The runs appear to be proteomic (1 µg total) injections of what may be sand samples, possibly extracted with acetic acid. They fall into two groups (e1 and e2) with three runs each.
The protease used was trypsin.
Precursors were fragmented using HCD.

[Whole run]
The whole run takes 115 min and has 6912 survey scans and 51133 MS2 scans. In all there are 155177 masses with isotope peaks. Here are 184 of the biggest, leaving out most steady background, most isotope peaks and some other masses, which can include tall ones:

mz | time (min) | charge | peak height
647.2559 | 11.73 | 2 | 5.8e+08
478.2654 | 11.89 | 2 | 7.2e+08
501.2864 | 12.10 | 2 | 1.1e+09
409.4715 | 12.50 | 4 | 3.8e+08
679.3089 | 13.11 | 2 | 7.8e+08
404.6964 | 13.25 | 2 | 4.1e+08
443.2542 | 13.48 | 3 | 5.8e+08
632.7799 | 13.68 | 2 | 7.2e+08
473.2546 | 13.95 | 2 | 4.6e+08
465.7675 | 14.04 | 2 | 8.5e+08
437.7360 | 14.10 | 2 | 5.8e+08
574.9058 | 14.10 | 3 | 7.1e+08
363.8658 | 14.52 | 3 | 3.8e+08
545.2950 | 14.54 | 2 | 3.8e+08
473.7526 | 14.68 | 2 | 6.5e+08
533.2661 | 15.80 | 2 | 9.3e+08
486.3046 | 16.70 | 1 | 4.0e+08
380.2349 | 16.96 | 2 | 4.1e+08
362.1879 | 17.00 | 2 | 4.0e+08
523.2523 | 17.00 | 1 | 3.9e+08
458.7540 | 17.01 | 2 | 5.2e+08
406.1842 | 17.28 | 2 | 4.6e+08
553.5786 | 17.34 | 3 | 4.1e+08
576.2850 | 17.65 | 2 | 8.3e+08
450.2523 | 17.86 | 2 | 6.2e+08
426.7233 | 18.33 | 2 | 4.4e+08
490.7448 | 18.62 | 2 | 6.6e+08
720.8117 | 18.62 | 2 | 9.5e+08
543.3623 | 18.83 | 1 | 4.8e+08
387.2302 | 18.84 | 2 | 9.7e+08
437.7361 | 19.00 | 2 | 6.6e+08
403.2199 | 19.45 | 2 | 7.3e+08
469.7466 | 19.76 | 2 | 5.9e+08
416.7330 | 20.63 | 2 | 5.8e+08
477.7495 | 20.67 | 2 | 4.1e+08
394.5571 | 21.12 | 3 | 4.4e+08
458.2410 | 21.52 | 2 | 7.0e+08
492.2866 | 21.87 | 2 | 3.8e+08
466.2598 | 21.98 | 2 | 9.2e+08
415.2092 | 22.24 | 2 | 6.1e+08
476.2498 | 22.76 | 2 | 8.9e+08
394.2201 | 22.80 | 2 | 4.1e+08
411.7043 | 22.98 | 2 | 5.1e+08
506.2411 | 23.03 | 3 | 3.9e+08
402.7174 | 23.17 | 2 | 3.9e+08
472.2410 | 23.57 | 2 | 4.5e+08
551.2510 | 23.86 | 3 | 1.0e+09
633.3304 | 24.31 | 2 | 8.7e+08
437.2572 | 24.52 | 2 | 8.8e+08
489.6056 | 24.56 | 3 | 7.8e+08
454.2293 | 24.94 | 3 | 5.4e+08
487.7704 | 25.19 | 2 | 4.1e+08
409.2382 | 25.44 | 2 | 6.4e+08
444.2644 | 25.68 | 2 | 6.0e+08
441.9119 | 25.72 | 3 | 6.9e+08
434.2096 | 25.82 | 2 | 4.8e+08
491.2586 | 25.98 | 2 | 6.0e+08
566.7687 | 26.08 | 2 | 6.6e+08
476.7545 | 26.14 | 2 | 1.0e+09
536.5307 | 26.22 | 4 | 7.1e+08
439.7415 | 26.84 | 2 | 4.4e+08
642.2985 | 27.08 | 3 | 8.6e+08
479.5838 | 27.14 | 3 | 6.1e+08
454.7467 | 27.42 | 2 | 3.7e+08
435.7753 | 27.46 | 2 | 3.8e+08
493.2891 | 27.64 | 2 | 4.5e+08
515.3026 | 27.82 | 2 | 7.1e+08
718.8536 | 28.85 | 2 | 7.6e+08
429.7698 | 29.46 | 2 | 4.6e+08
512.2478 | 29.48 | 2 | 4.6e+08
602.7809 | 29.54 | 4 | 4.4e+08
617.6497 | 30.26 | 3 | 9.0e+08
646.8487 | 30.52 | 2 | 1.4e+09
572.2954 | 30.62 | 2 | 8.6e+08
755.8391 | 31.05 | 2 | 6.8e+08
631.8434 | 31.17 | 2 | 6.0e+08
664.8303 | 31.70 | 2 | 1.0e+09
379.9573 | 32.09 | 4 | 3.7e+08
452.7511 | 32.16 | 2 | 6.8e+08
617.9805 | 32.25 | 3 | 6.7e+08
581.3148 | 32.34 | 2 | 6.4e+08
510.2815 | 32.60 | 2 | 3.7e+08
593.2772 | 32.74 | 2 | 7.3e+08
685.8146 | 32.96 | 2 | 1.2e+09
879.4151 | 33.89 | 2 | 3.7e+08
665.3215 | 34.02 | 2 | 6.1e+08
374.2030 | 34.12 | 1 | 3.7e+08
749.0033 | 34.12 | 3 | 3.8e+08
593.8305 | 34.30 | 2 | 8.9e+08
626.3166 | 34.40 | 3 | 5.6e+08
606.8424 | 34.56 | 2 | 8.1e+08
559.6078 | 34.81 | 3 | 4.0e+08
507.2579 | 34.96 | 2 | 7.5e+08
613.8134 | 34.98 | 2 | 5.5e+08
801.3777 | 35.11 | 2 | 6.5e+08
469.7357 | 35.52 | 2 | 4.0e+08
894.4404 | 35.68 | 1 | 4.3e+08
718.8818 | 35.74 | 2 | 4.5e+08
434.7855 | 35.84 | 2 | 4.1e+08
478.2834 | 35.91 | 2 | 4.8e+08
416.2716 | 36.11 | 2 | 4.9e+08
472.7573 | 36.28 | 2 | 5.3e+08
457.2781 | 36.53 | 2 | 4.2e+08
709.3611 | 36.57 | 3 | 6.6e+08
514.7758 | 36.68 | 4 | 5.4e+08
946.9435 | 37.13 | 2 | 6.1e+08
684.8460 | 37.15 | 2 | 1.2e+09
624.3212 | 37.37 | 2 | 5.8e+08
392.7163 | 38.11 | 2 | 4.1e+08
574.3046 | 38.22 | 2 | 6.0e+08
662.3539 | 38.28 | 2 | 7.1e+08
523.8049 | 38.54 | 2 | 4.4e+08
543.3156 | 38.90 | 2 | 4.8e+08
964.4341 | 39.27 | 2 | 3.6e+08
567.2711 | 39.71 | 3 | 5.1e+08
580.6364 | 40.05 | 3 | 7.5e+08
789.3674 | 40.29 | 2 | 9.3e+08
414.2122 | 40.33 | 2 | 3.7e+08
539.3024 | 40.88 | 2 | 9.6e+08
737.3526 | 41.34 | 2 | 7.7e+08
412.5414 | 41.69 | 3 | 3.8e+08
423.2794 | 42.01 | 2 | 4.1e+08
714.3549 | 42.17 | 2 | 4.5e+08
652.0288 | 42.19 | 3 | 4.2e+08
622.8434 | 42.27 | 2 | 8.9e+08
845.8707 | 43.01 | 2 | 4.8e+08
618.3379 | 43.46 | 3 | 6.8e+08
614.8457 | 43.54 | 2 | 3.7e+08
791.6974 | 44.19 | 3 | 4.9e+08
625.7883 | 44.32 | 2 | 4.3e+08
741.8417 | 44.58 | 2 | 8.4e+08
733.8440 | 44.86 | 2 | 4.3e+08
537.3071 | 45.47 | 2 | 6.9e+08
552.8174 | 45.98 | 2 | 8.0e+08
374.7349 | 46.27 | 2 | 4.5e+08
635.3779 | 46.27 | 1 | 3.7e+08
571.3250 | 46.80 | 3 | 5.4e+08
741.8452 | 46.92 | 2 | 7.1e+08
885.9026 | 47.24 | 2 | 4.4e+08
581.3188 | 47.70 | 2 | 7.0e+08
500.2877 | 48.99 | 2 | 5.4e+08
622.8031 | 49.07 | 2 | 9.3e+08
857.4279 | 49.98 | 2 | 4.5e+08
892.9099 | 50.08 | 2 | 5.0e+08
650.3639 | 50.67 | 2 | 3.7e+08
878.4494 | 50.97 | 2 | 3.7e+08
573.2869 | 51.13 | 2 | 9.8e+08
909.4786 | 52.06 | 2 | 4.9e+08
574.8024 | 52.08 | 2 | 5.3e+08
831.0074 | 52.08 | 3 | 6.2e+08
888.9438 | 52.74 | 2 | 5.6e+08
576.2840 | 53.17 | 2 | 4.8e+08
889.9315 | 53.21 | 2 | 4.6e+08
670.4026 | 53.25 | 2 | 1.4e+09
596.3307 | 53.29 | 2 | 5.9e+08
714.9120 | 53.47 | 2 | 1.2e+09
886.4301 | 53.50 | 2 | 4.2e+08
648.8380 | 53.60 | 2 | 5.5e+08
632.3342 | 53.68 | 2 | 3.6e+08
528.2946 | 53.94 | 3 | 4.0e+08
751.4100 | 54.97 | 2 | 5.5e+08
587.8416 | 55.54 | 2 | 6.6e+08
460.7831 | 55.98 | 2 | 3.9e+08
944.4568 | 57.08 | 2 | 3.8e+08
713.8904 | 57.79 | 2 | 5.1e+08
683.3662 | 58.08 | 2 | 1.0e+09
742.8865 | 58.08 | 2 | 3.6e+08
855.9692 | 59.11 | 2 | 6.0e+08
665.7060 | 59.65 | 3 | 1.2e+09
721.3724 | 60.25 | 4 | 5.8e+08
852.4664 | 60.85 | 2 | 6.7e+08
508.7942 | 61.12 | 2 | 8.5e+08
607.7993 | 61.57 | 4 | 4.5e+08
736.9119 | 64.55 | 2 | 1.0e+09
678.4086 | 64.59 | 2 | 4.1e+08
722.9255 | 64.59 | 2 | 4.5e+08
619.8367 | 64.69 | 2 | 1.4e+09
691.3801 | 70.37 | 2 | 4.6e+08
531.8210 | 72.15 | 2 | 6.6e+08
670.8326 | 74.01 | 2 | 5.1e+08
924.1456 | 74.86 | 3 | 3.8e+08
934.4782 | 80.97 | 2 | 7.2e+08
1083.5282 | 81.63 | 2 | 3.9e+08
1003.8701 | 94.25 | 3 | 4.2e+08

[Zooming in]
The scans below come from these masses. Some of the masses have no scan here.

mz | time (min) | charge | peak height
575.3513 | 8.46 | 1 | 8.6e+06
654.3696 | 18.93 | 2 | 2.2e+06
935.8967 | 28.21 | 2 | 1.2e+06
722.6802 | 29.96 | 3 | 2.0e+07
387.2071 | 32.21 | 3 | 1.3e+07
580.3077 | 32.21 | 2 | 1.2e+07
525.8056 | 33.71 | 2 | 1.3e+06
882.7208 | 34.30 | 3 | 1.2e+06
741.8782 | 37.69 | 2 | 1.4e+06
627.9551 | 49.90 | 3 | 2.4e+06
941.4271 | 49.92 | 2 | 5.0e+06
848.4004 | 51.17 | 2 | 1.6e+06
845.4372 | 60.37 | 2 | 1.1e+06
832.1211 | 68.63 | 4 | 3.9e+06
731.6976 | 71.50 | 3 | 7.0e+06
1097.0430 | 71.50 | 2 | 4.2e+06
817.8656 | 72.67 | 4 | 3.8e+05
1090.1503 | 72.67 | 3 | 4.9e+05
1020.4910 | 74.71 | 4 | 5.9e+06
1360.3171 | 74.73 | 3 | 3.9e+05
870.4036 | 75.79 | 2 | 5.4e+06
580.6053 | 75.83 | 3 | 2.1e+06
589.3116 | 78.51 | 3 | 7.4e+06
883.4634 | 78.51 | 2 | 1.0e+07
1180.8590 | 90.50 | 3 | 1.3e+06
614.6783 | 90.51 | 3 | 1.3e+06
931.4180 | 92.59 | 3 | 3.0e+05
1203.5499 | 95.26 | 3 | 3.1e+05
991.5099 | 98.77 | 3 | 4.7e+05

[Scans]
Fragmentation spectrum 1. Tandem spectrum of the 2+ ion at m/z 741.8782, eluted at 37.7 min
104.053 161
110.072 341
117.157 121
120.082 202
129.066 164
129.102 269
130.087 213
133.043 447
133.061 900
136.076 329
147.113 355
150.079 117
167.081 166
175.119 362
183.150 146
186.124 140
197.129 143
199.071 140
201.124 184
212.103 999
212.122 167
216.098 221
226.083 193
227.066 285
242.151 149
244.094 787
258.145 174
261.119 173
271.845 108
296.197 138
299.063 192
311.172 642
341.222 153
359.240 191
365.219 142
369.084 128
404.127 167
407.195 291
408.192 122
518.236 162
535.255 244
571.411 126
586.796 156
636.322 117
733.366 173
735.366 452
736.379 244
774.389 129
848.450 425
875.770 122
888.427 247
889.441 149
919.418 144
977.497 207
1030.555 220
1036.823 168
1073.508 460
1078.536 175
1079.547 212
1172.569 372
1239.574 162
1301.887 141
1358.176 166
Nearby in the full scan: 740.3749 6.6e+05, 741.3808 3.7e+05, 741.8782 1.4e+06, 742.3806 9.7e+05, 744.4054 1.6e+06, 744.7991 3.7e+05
First choice: PNVVGQNHYDIAR (99%)
Peak labels: 212.103 -> b2+, 311.172 -> b3+, 1073.508 -> y9+, 1172.569 -> y10+, 175.119 -> y1+, 110.072 -> imm H, 136.076 -> imm Y, 888.427 -> y7+, 359.240 -> y3+, 733.366 -> parent-NH3++, 586.796 -> y10++, 774.389 -> y6+, 636.322 -> y11++

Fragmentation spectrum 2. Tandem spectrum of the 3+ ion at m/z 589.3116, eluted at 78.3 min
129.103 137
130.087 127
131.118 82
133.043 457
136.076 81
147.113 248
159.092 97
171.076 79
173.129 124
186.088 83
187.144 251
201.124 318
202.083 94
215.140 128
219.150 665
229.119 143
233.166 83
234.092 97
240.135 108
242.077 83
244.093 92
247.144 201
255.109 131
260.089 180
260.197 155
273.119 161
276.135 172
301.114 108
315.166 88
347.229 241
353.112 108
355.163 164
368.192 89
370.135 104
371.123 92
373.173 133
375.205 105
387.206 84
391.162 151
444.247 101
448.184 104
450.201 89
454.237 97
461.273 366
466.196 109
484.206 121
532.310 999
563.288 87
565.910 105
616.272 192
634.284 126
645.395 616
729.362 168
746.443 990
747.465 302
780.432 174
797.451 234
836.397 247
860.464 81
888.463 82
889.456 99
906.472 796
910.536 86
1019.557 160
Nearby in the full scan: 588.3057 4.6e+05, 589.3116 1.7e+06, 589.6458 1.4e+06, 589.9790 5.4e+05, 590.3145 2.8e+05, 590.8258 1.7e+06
First choice: VFQDGSLLC[Carbamidomethyl]TLANSLK (99%)
Peak labels: 532.310 -> y5+, 746.443 -> y7+, 906.472 -> y8+, 219.150 -> a2+, 645.395 -> y6+, 133.043 -> imm C(cam), 461.273 -> y4+, 201.124 -> SL internal, 187.144 -> TL-CO internal, 147.113 -> y1+, 347.229 -> y3+, 247.144 -> b2+, 616.272 -> b6-H2O+, 260.089 -> DGS internal, 276.135 -> FQ internal, 729.362 -> b7-H2O+, 273.119 -> ANS internal, 1019.557 -> y9+, 260.197 -> y2+, 391.162 -> FQD internal, 129.103 -> y1-H2O+, 373.173 -> DGSL internal, 255.109 -> ANS-H2O internal, 215.140 -> TL internal, 130.087 -> y1-NH3+, 634.284 -> b6+, 173.129 -> SL-CO internal, 301.114 -> QDG internal, 375.205 -> b3+, 448.184 -> FQDG internal, 444.247 -> y4-NH3+, 202.083 -> NS internal, 244.093 -> QD internal, 315.166 -> NSL internal, 387.206 -> LLC[Carbamidomethyl] internal, 186.088 -> AN internal, 242.077 -> DGS-H2O internal, 888.463 -> y8-H2O+

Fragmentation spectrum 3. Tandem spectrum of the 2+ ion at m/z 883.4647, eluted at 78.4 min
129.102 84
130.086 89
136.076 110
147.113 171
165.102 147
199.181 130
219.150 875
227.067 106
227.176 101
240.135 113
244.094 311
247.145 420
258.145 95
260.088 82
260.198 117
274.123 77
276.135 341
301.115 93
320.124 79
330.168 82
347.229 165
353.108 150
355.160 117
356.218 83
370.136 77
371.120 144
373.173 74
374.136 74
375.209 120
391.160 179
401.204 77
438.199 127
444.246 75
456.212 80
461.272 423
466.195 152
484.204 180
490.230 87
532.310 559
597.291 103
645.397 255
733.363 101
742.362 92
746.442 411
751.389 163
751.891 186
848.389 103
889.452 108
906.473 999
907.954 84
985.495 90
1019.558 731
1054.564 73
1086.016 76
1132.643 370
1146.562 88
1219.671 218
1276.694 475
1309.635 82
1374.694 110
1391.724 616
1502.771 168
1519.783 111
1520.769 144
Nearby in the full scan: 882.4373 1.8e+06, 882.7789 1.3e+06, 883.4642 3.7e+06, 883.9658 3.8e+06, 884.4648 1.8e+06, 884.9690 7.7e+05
Same neutral mass as scan 2, in a different charge state and at about the same time. The peaks in common include scan 2's y2+, y3+, y4+, y5+, y6+, y7+, y8+ and y9+.
First choice: VFQDGSLLC[Carbamidomethyl]TLANSLK (99%)
Peak labels: 906.473 -> y8+, 219.150 -> a2+, 1019.558 -> y9+, 1391.724 -> y13+, 532.310 -> y5+, 1276.694 -> y12+, 461.272 -> y4+, 247.145 -> b2+, 746.442 -> y7+, 1132.643 -> y10+, 276.135 -> FQ internal, 244.094 -> QD internal, 645.397 -> y6+, 1219.671 -> y11+, 751.891 -> y14-H2O++ isotope, 391.160 -> FQD internal, 147.113 -> y1+, 347.229 -> y3+, 751.389 -> y14-H2O++, 199.181 -> LL-CO internal, 260.198 -> y2+, 240.135 -> GSL-H2O internal, 1519.783 -> y14+, 1374.694 -> y13-NH3+, 889.452 -> y8-NH3+, 227.176 -> LL internal, 258.145 -> GSL internal, 301.115 -> QDG internal, 130.086 -> y1-NH3+, 490.230 -> b4+, 129.102 -> y1-H2O+, 260.088 -> DGS internal, 274.123 -> LC[Carbamidomethyl] internal, 444.246 -> y4-NH3+, 373.173 -> DGSL internal

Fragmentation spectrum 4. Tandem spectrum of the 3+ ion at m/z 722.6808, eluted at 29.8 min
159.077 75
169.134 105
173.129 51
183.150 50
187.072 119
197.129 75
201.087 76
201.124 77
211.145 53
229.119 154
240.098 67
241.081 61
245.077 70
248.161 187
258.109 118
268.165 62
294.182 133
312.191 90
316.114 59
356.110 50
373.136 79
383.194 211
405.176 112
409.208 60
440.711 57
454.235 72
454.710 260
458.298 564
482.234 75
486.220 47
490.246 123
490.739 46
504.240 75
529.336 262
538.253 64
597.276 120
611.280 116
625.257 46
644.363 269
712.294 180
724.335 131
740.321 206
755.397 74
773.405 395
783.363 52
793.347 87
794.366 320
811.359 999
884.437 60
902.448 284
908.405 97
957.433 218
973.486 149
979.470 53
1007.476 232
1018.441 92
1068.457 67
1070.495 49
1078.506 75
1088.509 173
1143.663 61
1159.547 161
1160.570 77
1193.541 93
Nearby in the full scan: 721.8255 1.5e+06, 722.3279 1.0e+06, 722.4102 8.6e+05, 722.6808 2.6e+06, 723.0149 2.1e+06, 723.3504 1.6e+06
First choice: VSSAHEEAPVADAEEDAPLTK (99%)
Peak labels: 811.359 -> b8+, 458.298 -> y4+, 773.405 -> y7+, 902.448 -> y8+, 644.363 -> y6+, 529.336 -> y5+, 454.710 -> b9++, 1007.476 -> b10+, 383.194 -> PVAD internal, 740.321 -> b7+, 248.161 -> y2+, 1088.509 -> y10+, 1159.547 -> y11+, 973.486 -> y9+, 294.182 -> PLT-H2O internal, 597.276 -> b12++, 187.072 -> AD internal, 258.109 -> ADA internal, 611.280 -> b6+, 169.134 -> PV-CO internal, 908.405 -> b9+, 1193.541 -> b12+, 312.191 -> PLT internal, 793.347 -> b8-H2O+, 201.087 -> EA internal, 504.240 -> b10++, 159.077 -> SA internal, 197.129 -> PV internal, 482.234 -> b5+, 755.397 -> y7-H2O+, 245.077 -> ED internal, 268.165 -> APV internal, 884.437 -> y8-H2O+, 316.114 -> DAE internal, 211.145 -> PL internal, 783.363 -> a8+, 183.150 -> PL-CO internal, 1070.495 -> y10-H2O+

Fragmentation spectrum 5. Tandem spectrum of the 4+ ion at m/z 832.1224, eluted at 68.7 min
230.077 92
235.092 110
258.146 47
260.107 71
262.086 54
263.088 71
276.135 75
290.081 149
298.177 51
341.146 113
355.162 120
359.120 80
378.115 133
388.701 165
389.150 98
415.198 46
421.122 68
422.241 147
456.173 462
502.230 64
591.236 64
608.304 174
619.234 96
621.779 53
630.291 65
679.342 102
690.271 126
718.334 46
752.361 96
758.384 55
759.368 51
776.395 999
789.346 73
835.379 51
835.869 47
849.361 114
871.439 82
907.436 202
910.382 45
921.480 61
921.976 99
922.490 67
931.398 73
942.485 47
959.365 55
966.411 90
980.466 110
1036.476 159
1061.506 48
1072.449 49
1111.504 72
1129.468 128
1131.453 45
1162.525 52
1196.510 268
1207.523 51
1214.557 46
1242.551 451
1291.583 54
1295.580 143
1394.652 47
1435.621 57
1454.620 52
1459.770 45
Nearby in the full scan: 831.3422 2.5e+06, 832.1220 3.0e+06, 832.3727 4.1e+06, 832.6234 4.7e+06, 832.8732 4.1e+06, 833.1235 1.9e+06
First choice: MMDIDSEHLGIPDQDYAVVC[Carbamidomethyl]EMPAGEFQK (99%)
Peak labels: 776.395 -> y7+, 456.173 -> PDQD internal, 1242.551 -> b11+, 1196.510 -> y10+, 907.436 -> y8+, 608.304 -> y5+, 388.701 -> y7++, 1036.476 -> y9+, 290.081 -> C[Carbamidomethyl]E internal, 422.241 -> y3+, 1295.580 -> y11+, 378.115 -> b3+, 1129.468 -> b10+, 690.271 -> PDQDYA internal, 355.162 -> PAGE internal, 849.361 -> b15++, 341.146 -> PDQ internal, 235.092 -> a2+, 679.342 -> y6+, 389.150 -> VC[Carbamidomethyl]E internal, 619.234 -> PDQDY internal, 966.411 -> b17++, 359.120 -> DQD internal, 276.135 -> FQ internal, 263.088 -> b2+, 260.107 -> VC[Carbamidomethyl] internal, 421.122 -> C[Carbamidomethyl]EM internal, 630.291 -> PAGEFQ internal, 502.230 -> PAGEF internal, 959.365 -> b8+, 758.384 -> y7-H2O+, 262.086 -> C[Carbamidomethyl]E-CO internal, 621.779 -> b11++, 1454.620 -> b13+, 759.368 -> y7-NH3+, 1072.449 -> b9+, 1394.652 -> y12+, 258.146 -> y2-NH3+, 1214.557 -> a11+

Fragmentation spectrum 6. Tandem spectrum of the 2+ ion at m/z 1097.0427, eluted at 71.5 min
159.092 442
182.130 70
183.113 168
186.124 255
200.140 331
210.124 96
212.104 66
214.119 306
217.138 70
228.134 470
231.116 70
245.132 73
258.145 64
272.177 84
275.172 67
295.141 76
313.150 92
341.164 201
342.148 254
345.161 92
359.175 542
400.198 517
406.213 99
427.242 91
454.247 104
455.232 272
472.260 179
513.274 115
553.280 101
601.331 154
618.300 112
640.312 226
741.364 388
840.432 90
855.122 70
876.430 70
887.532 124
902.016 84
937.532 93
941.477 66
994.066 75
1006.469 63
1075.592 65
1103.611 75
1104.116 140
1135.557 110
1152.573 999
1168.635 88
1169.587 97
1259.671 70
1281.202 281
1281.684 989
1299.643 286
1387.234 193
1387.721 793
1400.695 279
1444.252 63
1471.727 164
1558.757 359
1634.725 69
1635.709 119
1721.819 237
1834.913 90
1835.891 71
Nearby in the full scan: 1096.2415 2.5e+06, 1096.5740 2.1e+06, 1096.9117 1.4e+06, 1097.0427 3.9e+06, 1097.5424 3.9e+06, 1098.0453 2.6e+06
First choice: QVMLYSATFPNTVTSFMQK (99%)
Peak labels: 1152.573 -> y10+, 359.175 -> b3+, 228.134 -> b2+, 741.364 -> y6+, 1558.757 -> y14+, 200.140 -> a2+, 1299.643 -> y11+, 1400.695 -> y12+, 455.232 -> b4-NH3+, 342.148 -> b3-NH3+, 1721.819 -> y15+, 640.312 -> y5+, 341.164 -> b3-H2O+, 472.260 -> b4+, 1471.727 -> y13+, 618.300 -> b5-NH3+, 1135.557 -> y10-NH3+, 454.247 -> b4-H2O+, 553.280 -> y4+, 406.213 -> y3+, 210.124 -> b2-H2O+, 313.150 -> PNT internal, 840.432 -> y7+, 1834.913 -> y16+, 295.141 -> PNT-H2O internal, 245.132 -> ML internal, 876.430 -> b8-H2O+, 217.138 -> ML-CO internal, 231.116 -> VM internal, 275.172 -> y2+, 941.477 -> y8+, 212.104 -> PN internal, 258.145 -> y2-NH3+

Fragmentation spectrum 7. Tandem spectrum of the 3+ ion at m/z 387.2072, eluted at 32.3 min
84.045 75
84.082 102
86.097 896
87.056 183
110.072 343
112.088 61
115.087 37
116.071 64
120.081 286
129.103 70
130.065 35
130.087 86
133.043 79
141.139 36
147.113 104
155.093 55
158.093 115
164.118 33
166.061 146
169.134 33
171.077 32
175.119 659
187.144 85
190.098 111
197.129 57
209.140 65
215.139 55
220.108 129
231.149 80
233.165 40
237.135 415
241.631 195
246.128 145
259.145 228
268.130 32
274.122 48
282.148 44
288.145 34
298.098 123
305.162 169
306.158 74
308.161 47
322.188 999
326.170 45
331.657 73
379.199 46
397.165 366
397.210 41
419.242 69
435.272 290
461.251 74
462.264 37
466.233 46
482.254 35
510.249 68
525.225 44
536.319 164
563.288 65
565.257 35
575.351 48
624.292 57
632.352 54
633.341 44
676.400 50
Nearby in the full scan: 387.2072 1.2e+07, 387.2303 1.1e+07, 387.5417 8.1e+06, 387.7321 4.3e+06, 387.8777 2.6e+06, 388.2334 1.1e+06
First choice: VHC[Carbamidomethyl]LNTLFR (99%)
Peak labels: 322.188 -> y2+, 86.097 -> imm L/I, 175.119 -> y1+, 237.135 -> b2+, 397.165 -> b3+, 110.072 -> imm H, 435.272 -> y3+, 120.081 -> imm F, 87.056 -> imm N, 305.162 -> y2-NH3+, 536.319 -> y4+, 246.128 -> C[Carbamidomethyl]L-CO internal, 298.098 -> HC[Carbamidomethyl] internal, 158.093 -> y1-NH3+, 187.144 -> TL-CO internal, 133.043 -> imm C(cam), 510.249 -> b4+, 209.140 -> a2+, 112.088 -> imm R-NH3, 624.292 -> b5+, 197.129 -> TL-H2O internal, 215.139 -> TL internal, 632.352 -> y5-H2O+, 274.122 -> C[Carbamidomethyl]L internal, 525.225 -> HC[Carbamidomethyl]LN internal, 633.341 -> y5-NH3+, 482.254 -> a4+

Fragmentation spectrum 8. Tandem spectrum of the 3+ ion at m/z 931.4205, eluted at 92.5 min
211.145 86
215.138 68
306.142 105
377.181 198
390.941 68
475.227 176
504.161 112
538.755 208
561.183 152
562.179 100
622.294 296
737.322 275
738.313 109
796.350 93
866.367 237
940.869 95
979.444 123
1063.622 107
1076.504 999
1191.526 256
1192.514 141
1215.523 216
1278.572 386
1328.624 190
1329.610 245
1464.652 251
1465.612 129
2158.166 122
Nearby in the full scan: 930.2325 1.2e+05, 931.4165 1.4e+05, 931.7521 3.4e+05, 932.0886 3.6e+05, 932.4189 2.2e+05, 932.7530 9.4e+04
First choice: EPPAFGPMC[Carbamidomethyl]DLLWSDPLEDFGNER (90%)
Peak labels: 1076.504 -> y9+, 1278.572 -> y11+, 622.294 -> y5+, 737.322 -> y6+, 1191.526 -> y10+, 1464.652 -> y12+, 866.367 -> y7+, 1215.523 -> b11+, 538.755 -> y9++, 377.181 -> b4-H2O+, 1328.624 -> b12+, 475.227 -> y4+, 979.444 -> y8+, 504.161 -> PMC[Carbamidomethyl]D internal, 306.142 -> b3-H2O+, 211.145 -> PL internal

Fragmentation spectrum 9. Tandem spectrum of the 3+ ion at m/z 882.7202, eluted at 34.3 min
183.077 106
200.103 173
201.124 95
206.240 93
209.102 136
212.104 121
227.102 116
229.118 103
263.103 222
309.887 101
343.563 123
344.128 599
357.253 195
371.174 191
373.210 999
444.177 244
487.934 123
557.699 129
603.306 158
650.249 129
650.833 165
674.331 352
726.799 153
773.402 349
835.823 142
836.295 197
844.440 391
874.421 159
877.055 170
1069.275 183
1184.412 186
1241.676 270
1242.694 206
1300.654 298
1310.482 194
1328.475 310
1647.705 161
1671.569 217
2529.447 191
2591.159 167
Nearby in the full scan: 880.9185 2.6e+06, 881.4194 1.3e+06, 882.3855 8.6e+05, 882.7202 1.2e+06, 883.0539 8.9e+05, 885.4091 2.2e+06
First choice: QAGGGC[Carbamidomethyl]GC[Carbamidomethyl]SHASAGSPMDIAVATEPEK isolated at M+1 (90%)
Peak labels: 373.210 -> y3+, 344.128 -> PMD internal, 844.440 -> y8+, 674.331 -> y6+, 773.402 -> y7+, 1328.475 -> b15-NH3+, 1300.654 -> y12+, 1671.569 -> b18-NH3+, 836.295 -> b18-NH3++, 371.174 -> b5+, 1184.412 -> b13-NH3+, 200.103 -> b2+, 650.833 -> y12++, 603.306 -> y5+, 835.823 -> b18-H2O++, 209.102 -> HA internal, 227.102 -> EP internal, 183.077 -> b2-NH3+, 229.118 -> DI internal, 201.124 -> DI-CO internal

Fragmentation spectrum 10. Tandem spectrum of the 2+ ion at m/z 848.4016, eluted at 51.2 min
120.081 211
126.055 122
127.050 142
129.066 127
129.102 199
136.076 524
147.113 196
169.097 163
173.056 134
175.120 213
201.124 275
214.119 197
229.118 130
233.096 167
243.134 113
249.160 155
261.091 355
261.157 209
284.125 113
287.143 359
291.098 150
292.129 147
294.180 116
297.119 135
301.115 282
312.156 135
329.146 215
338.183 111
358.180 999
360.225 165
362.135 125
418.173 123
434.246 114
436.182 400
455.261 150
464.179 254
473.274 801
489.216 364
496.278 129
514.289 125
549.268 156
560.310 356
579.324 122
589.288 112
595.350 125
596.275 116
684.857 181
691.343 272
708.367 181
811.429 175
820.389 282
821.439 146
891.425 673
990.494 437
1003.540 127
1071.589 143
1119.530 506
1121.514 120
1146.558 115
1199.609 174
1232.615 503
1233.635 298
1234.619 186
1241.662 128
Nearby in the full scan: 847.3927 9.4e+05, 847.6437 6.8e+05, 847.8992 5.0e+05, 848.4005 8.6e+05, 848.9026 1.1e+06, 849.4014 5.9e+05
First choice: N[Deamidated]GAGYLEVAEMSPTQK (98%)
Peak labels: 473.274 -> y4+, 891.425 -> y8+, 136.076 -> imm Y, 1119.530 -> y10+, 1232.615 -> y11+, 990.494 -> y9+, 436.182 -> a5+, 560.310 -> y5+, 820.389 -> y7+, 301.115 -> b4+, 691.343 -> y6+, 464.179 -> b5+, 129.102 -> y1-H2O+, 147.113 -> y1+, 455.261 -> y4-H2O+, 292.129 -> AGY internal, 173.056 -> b2+

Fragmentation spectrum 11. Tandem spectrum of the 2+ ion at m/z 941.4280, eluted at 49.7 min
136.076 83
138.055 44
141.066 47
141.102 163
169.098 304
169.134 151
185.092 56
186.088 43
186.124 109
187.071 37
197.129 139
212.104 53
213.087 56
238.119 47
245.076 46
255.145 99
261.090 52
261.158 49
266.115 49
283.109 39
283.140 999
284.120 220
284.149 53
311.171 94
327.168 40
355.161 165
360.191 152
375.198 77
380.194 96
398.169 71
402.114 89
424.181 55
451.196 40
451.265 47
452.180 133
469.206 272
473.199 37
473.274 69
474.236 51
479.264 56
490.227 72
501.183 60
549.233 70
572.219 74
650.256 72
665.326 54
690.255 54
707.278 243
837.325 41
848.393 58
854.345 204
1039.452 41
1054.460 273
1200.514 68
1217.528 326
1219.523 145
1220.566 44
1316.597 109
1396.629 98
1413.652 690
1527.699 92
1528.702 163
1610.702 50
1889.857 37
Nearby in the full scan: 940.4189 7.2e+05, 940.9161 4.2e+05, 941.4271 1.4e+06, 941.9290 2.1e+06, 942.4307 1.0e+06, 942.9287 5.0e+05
First choice: ADPANPVYLSFGC[Carbamidomethyl]DNNK (99%)
Peak labels: 283.140 -> PAN internal, 1413.652 -> y12+, 1217.528 -> y10+, 169.098 -> PA internal, 1054.460 -> y9+, 469.206 -> b5+, 707.278 -> y6+, 284.120 -> b3+, 854.345 -> y7+, 355.161 -> b4+, 1528.702 -> y13+ isotope, 141.102 -> PA-CO internal, 360.191 -> PVY internal, 169.134 -> PV-CO internal, 197.129 -> PV internal, 452.180 -> b5-NH3+, 1316.597 -> y11+, 1396.629 -> y12-NH3+, 380.194 -> PANP internal, 311.171 -> NPV internal, 1527.699 -> y13+, 136.076 -> imm Y, 375.198 -> y3+, 490.227 -> y4+, 650.256 -> y5+, 398.169 -> DPAN internal, 549.233 -> b6-NH3+, 473.274 -> PVYL internal, 1200.514 -> y10-NH3+, 848.393 -> y15++, 185.092 -> DP-CO internal, 479.264 -> PANPV internal, 213.087 -> DP internal, 665.326 -> b7+, 690.255 -> y6-NH3+, 212.104 -> NP internal, 474.236 -> NPVY internal, 261.158 -> y2+, 266.115 -> b3-H2O+, 186.088 -> AN internal, 837.325 -> y7-NH3+, 327.168 -> a4+, 451.196 -> b5-H2O+, 187.071 -> b2+, 473.199 -> y4-NH3+

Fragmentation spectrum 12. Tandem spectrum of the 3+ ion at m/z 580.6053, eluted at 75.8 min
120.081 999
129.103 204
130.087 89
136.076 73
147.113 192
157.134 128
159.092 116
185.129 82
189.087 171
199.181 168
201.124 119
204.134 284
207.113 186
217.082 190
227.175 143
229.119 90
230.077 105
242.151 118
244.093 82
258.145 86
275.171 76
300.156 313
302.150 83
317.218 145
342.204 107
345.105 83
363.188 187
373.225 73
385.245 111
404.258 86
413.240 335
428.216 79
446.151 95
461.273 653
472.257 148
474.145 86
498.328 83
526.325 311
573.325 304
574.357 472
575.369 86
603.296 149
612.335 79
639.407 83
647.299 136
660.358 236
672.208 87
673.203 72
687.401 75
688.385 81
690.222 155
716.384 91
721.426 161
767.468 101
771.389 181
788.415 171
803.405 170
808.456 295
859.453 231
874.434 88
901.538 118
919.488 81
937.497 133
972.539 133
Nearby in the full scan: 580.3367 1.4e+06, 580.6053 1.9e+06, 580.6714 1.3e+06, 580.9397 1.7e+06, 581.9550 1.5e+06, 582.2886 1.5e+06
First choice: SENDDELESFLGSLGK (99%)
Peak labels: 120.081 -> imm F, 461.273 -> y5+, 574.357 -> y6+, 808.456 -> y8+, 204.134 -> y2+, 129.103 -> y1-H2O+, 147.113 -> y1+, 217.082 -> b2+, 189.087 -> a2+, 721.426 -> y7+, 690.222 -> b6+, 317.218 -> y3+, 937.497 -> y9+, 201.124 -> SL internal, 230.077 -> ND internal, 446.151 -> b4+, 130.087 -> y1-NH3+, 672.208 -> b6-H2O+, 474.145 -> ENDD internal, 258.145 -> LGS internal, 345.105 -> NDD internal, 244.093 -> EN internal, 919.488 -> y9-H2O+

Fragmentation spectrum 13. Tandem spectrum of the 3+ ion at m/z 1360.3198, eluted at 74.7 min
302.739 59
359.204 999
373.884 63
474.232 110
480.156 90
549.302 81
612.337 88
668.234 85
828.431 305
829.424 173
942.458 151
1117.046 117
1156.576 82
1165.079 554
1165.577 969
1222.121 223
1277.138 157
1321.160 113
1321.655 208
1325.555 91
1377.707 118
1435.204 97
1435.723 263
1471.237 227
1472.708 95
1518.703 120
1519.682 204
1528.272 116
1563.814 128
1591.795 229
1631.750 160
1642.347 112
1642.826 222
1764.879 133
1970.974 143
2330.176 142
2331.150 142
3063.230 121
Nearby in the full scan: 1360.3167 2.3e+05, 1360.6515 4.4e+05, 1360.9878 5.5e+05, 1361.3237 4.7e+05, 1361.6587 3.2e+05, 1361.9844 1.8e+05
First choice: STC[Carbamidomethyl]GFDETGALADIAQIPEGSTILLHAC[Carbamidomethyl]AHNPTGVDPSR (90%)
Peak labels: 359.204 -> y3+, 1165.577 -> y22++ isotope, 1165.079 -> y22++, 828.431 -> y8+, 1321.655 -> y25++ isotope, 1631.750 -> y15+, 1277.138 -> y24-NH3++, 942.458 -> y9+, 1518.703 -> y14+, 1377.707 -> y26++, 1321.160 -> y25++, 474.232 -> y4+, 1435.204 -> y27++, 1325.555 -> b13+, 480.156 -> C[Carbamidomethyl]GFD internal, 668.234 -> b6+, 1156.576 -> y22-NH3++

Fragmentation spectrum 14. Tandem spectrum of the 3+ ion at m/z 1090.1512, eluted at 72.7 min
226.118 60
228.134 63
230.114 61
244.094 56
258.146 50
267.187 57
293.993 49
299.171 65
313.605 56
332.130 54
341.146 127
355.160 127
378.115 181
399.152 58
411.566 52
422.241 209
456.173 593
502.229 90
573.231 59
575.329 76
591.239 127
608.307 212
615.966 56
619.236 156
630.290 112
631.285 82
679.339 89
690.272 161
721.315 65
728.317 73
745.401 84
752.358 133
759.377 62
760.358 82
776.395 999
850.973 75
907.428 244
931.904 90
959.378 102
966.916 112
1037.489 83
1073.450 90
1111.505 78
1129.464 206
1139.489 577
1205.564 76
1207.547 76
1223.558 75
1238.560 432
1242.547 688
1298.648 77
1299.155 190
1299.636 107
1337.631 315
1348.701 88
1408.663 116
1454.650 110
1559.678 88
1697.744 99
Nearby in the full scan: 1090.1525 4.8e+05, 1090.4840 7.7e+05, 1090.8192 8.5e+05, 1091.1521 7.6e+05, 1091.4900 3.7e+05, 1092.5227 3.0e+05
Relative to scan 5, the neutral mass is about 57.03 Da lighter. The peaks in common include that scan's b10+, b11+, b13+, y3+, y5+, y6+, y7+ and y8+. Shifted by that mass: that scan's y10+ to 1139.489, y11+ to 1238.560, y12+ to 1337.631.
First choice: MMDIDSEHLGIPDQDYAVVCEMPAGEFQK (99%)
Peak labels: 776.395 -> y7+, 1242.547 -> b11+, 456.173 -> PDQD internal, 1139.489 -> y10+, 1238.560 -> y11+, 1337.631 -> y12+, 907.428 -> y8+, 608.307 -> y5+, 422.241 -> y3+, 1129.464 -> b10+, 378.115 -> b3+, 690.272 -> PDQDYA internal, 619.236 -> PDQDY internal, 341.146 -> PDQ internal, 355.160 -> PAGE internal, 1408.663 -> y13+, 630.290 -> PAGEFQ internal, 1454.650 -> b13+, 959.378 -> b8+, 1697.744 -> b15+, 502.229 -> PAGEF internal, 679.339 -> y6+, 759.377 -> y7-NH3+, 226.118 -> PAG internal, 244.094 -> DQ internal, 332.130 -> VCE internal, 258.146 -> y2-NH3+

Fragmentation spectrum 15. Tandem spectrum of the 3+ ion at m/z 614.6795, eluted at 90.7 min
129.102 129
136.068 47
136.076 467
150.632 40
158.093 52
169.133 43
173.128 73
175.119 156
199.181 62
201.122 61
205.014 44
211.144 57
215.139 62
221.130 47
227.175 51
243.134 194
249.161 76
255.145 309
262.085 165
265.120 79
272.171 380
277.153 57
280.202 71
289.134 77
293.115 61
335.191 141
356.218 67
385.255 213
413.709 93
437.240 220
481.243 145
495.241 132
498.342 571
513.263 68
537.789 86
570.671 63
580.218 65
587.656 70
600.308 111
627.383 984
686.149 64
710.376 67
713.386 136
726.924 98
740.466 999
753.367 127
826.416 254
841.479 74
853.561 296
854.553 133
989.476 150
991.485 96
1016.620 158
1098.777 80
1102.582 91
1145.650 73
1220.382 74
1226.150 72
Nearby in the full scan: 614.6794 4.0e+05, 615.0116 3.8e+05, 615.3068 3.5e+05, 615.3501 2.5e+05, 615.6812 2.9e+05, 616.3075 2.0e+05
First choice: TC[Carbamidomethyl]KPPIEYLLELLPR (99%)
Peak labels: 740.466 -> y6+, 627.383 -> y5+, 498.342 -> y4+, 136.076 -> imm Y, 272.171 -> y2+, 255.145 -> y2-NH3+, 853.561 -> y7+, 826.416 -> b7+, 437.240 -> PPIE internal, 385.255 -> y3+, 243.134 -> IE internal, 262.085 -> b2+, 1016.620 -> y8+, 175.119 -> y1+, 989.476 -> b8+, 713.386 -> PPIEYL internal, 495.241 -> b8++, 726.924 -> y12++, 413.709 -> b7++, 265.120 -> EY-CO internal, 289.134 -> C[Carbamidomethyl]K internal, 249.161 -> YL-CO internal, 1145.650 -> y9+, 356.218 -> LLE internal, 215.139 -> IE-CO internal, 199.181 -> LL-CO internal, 293.115 -> EY internal, 211.144 -> PI internal, 277.153 -> YL internal, 158.093 -> y1-NH3+, 227.175 -> LL internal

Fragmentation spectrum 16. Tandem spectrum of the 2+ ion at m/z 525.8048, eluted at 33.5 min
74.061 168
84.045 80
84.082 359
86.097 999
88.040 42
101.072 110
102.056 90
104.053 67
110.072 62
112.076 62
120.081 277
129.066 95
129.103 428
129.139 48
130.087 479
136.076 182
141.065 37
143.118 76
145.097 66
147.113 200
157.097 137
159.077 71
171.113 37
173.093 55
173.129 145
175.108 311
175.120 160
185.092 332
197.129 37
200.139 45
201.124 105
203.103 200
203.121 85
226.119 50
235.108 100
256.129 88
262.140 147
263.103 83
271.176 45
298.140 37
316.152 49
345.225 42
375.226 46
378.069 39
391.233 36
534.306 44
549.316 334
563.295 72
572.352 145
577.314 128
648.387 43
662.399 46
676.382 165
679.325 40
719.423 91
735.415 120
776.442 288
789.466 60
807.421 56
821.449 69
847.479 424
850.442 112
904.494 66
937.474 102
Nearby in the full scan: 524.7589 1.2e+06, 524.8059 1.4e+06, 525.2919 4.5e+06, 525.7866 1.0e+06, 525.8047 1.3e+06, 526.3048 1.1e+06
First choice: KYREVIDK (95%)
Peak labels: 86.097 -> imm L/I, 130.087 -> y1-NH3+, 129.103 -> y1-H2O+, 84.082 -> imm K-NH3, 147.113 -> y1+, 136.076 -> imm Y, 676.382 -> b5+, 262.140 -> y2+, 577.314 -> b4+, 102.056 -> imm E, 84.045 -> imm E-H2O, 904.494 -> b7+, 789.466 -> b6+, 375.226 -> y3+, 648.387 -> a5+, 88.040 -> imm D
Another precursor seems to contribute: TTAGGIGFAVR, charge 2, m/z 525.29; its peaks: 175.120 -> y1+, 203.103 -> b2+, 345.225 -> y3+, 549.316 -> y5+, 662.399 -> y6+, 719.423 -> y7+, 776.442 -> y8+, 847.479 -> y9+

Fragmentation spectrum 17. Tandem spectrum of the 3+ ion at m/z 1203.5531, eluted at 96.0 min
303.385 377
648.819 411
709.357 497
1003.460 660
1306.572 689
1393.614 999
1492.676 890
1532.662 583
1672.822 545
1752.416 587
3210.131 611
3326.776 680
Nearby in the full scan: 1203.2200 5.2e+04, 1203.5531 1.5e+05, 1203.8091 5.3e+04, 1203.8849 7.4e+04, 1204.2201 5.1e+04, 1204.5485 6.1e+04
First choice: DGYTDFDDAGQVLTYNLQVVSSTDYMAATAGYR isolated at M+1 (55%) or another sequence or form (45%)
Peak labels: 1393.614 -> y13+, 1492.676 -> y14+, 1306.572 -> y12+, 1003.460 -> y9+, 709.357 -> y7+

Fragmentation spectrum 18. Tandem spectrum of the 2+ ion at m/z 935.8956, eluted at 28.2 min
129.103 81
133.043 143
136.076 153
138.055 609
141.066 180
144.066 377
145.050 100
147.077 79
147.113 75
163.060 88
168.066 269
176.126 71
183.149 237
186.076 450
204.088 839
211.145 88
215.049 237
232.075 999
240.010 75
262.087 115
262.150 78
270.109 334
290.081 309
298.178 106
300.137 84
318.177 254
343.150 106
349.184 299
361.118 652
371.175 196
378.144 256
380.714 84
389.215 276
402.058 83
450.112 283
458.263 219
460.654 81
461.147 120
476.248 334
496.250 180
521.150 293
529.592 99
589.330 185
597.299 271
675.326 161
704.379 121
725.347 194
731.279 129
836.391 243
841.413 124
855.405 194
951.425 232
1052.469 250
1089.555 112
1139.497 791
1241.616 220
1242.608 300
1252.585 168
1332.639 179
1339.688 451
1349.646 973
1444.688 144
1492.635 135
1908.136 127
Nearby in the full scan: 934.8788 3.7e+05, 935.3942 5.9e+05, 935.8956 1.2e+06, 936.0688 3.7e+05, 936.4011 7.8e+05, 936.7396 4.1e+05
First choice: AC[Carbamidomethyl]EC[Carbamidomethyl]PISTDSC[Carbamidomethyl]LSANGK isolated at M+1 (99%)
Peak labels: 232.075 -> b2+, 1349.646 -> y13+, 1139.497 -> y11+, 361.118 -> b3+, 476.248 -> y5+, 521.150 -> b4+, 450.112 -> C[Carbamidomethyl]EC[Carbamidomethyl] internal, 389.215 -> y4+, 318.177 -> y3+, 1052.469 -> y10+, 836.391 -> y8+, 951.425 -> y9+, 371.175 -> C[Carbamidomethyl]PI internal, 589.330 -> y6+, 1252.585 -> y12+, 675.326 -> y13++, 133.043 -> imm C(cam), 1492.635 -> y14-NH3+, 731.279 -> b6+, 298.178 -> PIS internal, 129.103 -> y1-H2O+, 147.113 -> y1+

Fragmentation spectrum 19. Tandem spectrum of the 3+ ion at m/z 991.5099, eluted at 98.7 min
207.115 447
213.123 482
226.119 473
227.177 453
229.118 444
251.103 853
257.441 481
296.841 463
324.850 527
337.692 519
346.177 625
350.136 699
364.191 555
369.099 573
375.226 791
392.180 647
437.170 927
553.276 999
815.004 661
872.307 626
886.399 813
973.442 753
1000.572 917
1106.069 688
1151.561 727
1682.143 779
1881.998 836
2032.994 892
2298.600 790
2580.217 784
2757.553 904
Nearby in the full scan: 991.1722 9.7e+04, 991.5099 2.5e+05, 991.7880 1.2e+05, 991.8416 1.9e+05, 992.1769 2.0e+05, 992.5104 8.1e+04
First choice: ISYADYILFEELDVYHVLDANILDK isolated at M+1 (60%) or another sequence or form (40%)
Peak labels: 437.170 -> SYAD internal, 1000.572 -> y9+, 2032.994 -> y17+, 375.226 -> y3+, 2580.217 -> b22-NH3+, 350.136 -> YAD internal, 392.180 -> DYI internal, 346.177 -> b3-H2O+, 364.191 -> b3+

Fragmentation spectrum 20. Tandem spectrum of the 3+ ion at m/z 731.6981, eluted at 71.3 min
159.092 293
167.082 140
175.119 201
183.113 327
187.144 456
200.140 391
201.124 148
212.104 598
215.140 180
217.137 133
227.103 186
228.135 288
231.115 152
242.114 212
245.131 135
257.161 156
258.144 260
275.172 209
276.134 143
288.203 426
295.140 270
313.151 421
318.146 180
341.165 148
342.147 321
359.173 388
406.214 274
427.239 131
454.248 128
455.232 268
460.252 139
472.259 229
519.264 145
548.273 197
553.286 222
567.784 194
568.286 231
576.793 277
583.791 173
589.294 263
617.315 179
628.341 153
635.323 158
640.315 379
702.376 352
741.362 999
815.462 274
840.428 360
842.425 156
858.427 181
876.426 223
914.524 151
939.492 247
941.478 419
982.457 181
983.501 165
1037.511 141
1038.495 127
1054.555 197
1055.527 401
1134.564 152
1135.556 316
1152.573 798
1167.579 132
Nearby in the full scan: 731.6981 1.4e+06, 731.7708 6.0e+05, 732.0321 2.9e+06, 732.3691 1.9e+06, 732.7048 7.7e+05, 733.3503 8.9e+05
Same neutral mass as scan 6, at another charge and at about the same time. The peaks in common include that scan's y2+, y3+, y4+, y5+, y6+, y7+, y8+ and y10+.
First choice: QVMLYSATFPNTVTSFMQK (99%)
Peak labels: 741.362 -> y6+, 1152.573 -> y10+, 212.104 -> PN internal, 313.151 -> PNT internal, 941.478 -> y8+, 1055.527 -> y9+, 200.140 -> a2+, 359.173 -> b3+, 640.315 -> y5+, 840.428 -> y7+, 183.113 -> TV-H2O internal, 342.147 -> b3-NH3+, 1135.556 -> y10-NH3+, 228.135 -> b2+, 576.793 -> y10++, 406.214 -> y3+, 295.140 -> PNT-H2O internal, 455.232 -> b4-NH3+, 258.144 -> y2-NH3+, 568.286 -> y10-H2O++ isotope, 472.259 -> b4+, 876.426 -> b8-H2O+, 553.286 -> y4+, 275.172 -> y2+, 567.784 -> y10-H2O++, 617.315 -> b5-H2O+, 635.323 -> b5+, 257.161 -> y2-H2O+, 1134.564 -> y10-H2O+, 231.115 -> VM internal, 201.124 -> TV internal, 341.165 -> b3-H2O+, 519.264 -> y9-H2O++, 1037.511 -> y9-H2O+, 245.131 -> ML internal, 217.137 -> ML-CO internal, 454.248 -> b4-H2O+, 1038.495 -> y9-NH3+
Another precursor seems to contribute: VGATESHATQLALVLLEGDIR, charge 3, m/z 731.74; its peaks: 175.119 -> y1+, 288.203 -> y2+, 460.252 -> y4+, 589.294 -> y5+, 702.376 -> y6+, 815.462 -> y7+, 982.457 -> b10+

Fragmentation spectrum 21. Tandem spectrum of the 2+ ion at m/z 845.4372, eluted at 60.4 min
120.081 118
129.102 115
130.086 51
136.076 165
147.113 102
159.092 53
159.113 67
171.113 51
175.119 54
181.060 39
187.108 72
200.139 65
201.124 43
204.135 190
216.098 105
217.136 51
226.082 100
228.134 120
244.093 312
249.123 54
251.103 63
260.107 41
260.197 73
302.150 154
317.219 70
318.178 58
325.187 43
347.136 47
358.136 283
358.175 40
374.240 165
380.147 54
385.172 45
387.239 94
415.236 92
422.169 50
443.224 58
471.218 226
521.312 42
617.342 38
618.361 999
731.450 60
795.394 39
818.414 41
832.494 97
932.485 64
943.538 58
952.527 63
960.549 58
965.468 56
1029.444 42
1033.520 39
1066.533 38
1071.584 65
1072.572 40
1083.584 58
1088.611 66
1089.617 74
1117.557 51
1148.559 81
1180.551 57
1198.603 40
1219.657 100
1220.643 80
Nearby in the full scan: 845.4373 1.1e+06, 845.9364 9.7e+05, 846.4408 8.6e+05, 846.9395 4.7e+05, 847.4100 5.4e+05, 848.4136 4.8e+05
First choice: NENLMQQTIPFGIGK (99%)
Peak labels: 618.361 -> y6+, 244.093 -> b2+, 358.136 -> b3+, 471.218 -> b4+, 204.135 -> y2+, 374.240 -> y4+, 302.150 -> PFG internal, 228.134 -> NL internal, 120.081 -> imm F, 129.102 -> y1-H2O+, 216.098 -> a2+, 147.113 -> y1+, 1219.657 -> y11+, 226.082 -> b2-H2O+, 832.494 -> y8+, 415.236 -> IPFG internal, 1089.617 -> y10+ isotope, 187.108 -> y2-NH3+, 317.219 -> y3+, 1088.611 -> y10+, 1071.584 -> y10-NH3+, 200.139 -> NL-CO internal, 731.450 -> y7+, 443.224 -> a4+, 960.549 -> y9+, 130.086 -> y1-NH3+, 171.113 -> GI internal, 521.312 -> y5+, 260.107 -> MQ internal, 358.175 -> QQT internal

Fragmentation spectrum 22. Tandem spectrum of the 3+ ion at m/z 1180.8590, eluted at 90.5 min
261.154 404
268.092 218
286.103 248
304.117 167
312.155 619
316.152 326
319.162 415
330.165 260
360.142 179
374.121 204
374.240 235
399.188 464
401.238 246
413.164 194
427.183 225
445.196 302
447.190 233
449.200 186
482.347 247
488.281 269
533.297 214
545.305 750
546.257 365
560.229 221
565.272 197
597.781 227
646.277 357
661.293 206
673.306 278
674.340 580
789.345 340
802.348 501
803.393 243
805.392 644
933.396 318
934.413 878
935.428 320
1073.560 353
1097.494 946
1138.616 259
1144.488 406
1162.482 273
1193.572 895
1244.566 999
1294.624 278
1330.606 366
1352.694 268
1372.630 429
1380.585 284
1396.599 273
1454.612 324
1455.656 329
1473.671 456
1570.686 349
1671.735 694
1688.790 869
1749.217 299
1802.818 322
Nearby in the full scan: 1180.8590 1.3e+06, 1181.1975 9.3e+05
First choice: ISEVEDEMQTFAEETITNTQFYEMEGNLNK (99%)
Peak labels: 1244.566 -> y10+, 1097.494 -> y9+, 934.413 -> y8+, 1688.790 -> y14+, 545.305 -> y5+, 1671.735 -> y14-NH3+, 805.392 -> y7+, 312.155 -> b3-H2O+, 674.340 -> y6+, 802.348 -> b7+, 1473.671 -> y12+, 1372.630 -> y11+, 1144.488 -> b10-H2O+, 261.154 -> y2+, 1570.686 -> y13-NH3+, 1455.656 -> y12-H2O+, 316.152 -> SEV internal, 933.396 -> b8+, 445.196 -> SEVE internal, 1380.585 -> b12+, 673.306 -> b6+, 1162.482 -> b10+, 488.281 -> y4+, 330.165 -> b3+, 374.240 -> y3+, 374.121 -> EDE internal, 449.200 -> TFAE internal, 360.142 -> EET internal
Another precursor seems to contribute: DTSLFPGYEVSGIVESFGAEC[Carbamidomethyl]TPGDYDLTIGDK, charge 3, m/z 1180.54; its peaks: 319.162 -> y3+, 533.297 -> y5+, 1193.572 -> y11+, 1294.624 -> y12+

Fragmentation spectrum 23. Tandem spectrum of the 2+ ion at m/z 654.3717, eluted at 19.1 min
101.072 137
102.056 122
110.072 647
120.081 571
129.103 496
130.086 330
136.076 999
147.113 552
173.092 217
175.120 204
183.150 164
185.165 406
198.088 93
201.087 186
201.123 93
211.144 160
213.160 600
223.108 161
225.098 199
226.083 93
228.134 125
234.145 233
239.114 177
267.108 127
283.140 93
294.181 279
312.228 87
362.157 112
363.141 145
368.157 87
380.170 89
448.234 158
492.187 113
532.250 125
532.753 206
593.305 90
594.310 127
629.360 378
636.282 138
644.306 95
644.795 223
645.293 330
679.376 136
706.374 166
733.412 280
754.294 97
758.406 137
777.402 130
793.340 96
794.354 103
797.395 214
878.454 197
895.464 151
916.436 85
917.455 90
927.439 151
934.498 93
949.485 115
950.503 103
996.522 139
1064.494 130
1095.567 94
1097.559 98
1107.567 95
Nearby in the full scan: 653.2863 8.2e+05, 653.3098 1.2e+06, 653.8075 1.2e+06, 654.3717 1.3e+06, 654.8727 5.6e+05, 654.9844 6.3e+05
First choice: VLVTHEPANLSK (99%)
Peak labels: 110.072 -> imm H, 213.160 -> b2+, 147.113 -> y1+, 129.103 -> y1-H2O+, 185.165 -> a2+, 629.360 -> y6+, 130.086 -> y1-NH3+, 234.145 -> y2+, 448.234 -> y8++, 895.464 -> y8+, 996.522 -> y9+, 758.406 -> y7+, 679.376 -> b6+, 102.056 -> imm E, 1095.567 -> y10+, 283.140 -> PAN internal, 368.157 -> THE internal, 312.228 -> b3+

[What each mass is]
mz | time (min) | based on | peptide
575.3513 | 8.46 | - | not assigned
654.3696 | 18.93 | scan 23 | VLVTHEPANLSK
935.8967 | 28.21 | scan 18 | AC[Carbamidomethyl]EC[Carbamidomethyl]PISTDSC[Carbamidomethyl]LSANGK isolated at M+1
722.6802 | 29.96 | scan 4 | VSSAHEEAPVADAEEDAPLTK
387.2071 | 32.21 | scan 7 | VHC[Carbamidomethyl]LNTLFR
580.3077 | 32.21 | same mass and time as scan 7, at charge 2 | VHC[Carbamidomethyl]LNTLFR
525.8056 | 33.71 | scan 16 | KYREVIDK
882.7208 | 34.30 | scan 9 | QAGGGC[Carbamidomethyl]GC[Carbamidomethyl]SHASAGSPMDIAVATEPEK isolated at M+1
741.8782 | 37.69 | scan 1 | PNVVGQNHYDIAR
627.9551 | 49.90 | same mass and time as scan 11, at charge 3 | ADPANPVYLSFGC[Carbamidomethyl]DNNK
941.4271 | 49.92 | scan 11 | ADPANPVYLSFGC[Carbamidomethyl]DNNK
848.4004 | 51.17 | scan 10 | N[Deamidated]GAGYLEVAEMSPTQK
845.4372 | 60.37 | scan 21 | NENLMQQTIPFGIGK
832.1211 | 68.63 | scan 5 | MMDIDSEHLGIPDQDYAVVC[Carbamidomethyl]EMPAGEFQK
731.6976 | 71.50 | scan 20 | QVMLYSATFPNTVTSFMQK
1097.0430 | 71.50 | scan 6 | QVMLYSATFPNTVTSFMQK
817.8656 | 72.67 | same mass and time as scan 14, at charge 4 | MMDIDSEHLGIPDQDYAVVCEMPAGEFQK
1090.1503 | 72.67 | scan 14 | MMDIDSEHLGIPDQDYAVVCEMPAGEFQK
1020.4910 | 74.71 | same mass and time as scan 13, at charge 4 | STC[Carbamidomethyl]GFDETGALADIAQIPEGSTILLHAC[Carbamidomethyl]AHNPTGVDPSR
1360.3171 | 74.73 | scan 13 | STC[Carbamidomethyl]GFDETGALADIAQIPEGSTILLHAC[Carbamidomethyl]AHNPTGVDPSR
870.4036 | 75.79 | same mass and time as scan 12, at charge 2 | SENDDELESFLGSLGK
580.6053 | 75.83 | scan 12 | SENDDELESFLGSLGK
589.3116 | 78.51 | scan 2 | VFQDGSLLC[Carbamidomethyl]TLANSLK
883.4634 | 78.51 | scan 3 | VFQDGSLLC[Carbamidomethyl]TLANSLK
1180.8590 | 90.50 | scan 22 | ISEVEDEMQTFAEETITNTQFYEMEGNLNK
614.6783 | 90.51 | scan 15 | TC[Carbamidomethyl]KPPIEYLLELLPR
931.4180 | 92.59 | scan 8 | EPPAFGPMC[Carbamidomethyl]DLLWSDPLEDFGNER
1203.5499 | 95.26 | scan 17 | DGYTDFDDAGQVLTYNLQVVSSTDYMAATAGYR isolated at M+1 (uncertain)
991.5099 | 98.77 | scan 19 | ISYADYILFEELDVYHVLDANILDK isolated at M+1 (uncertain)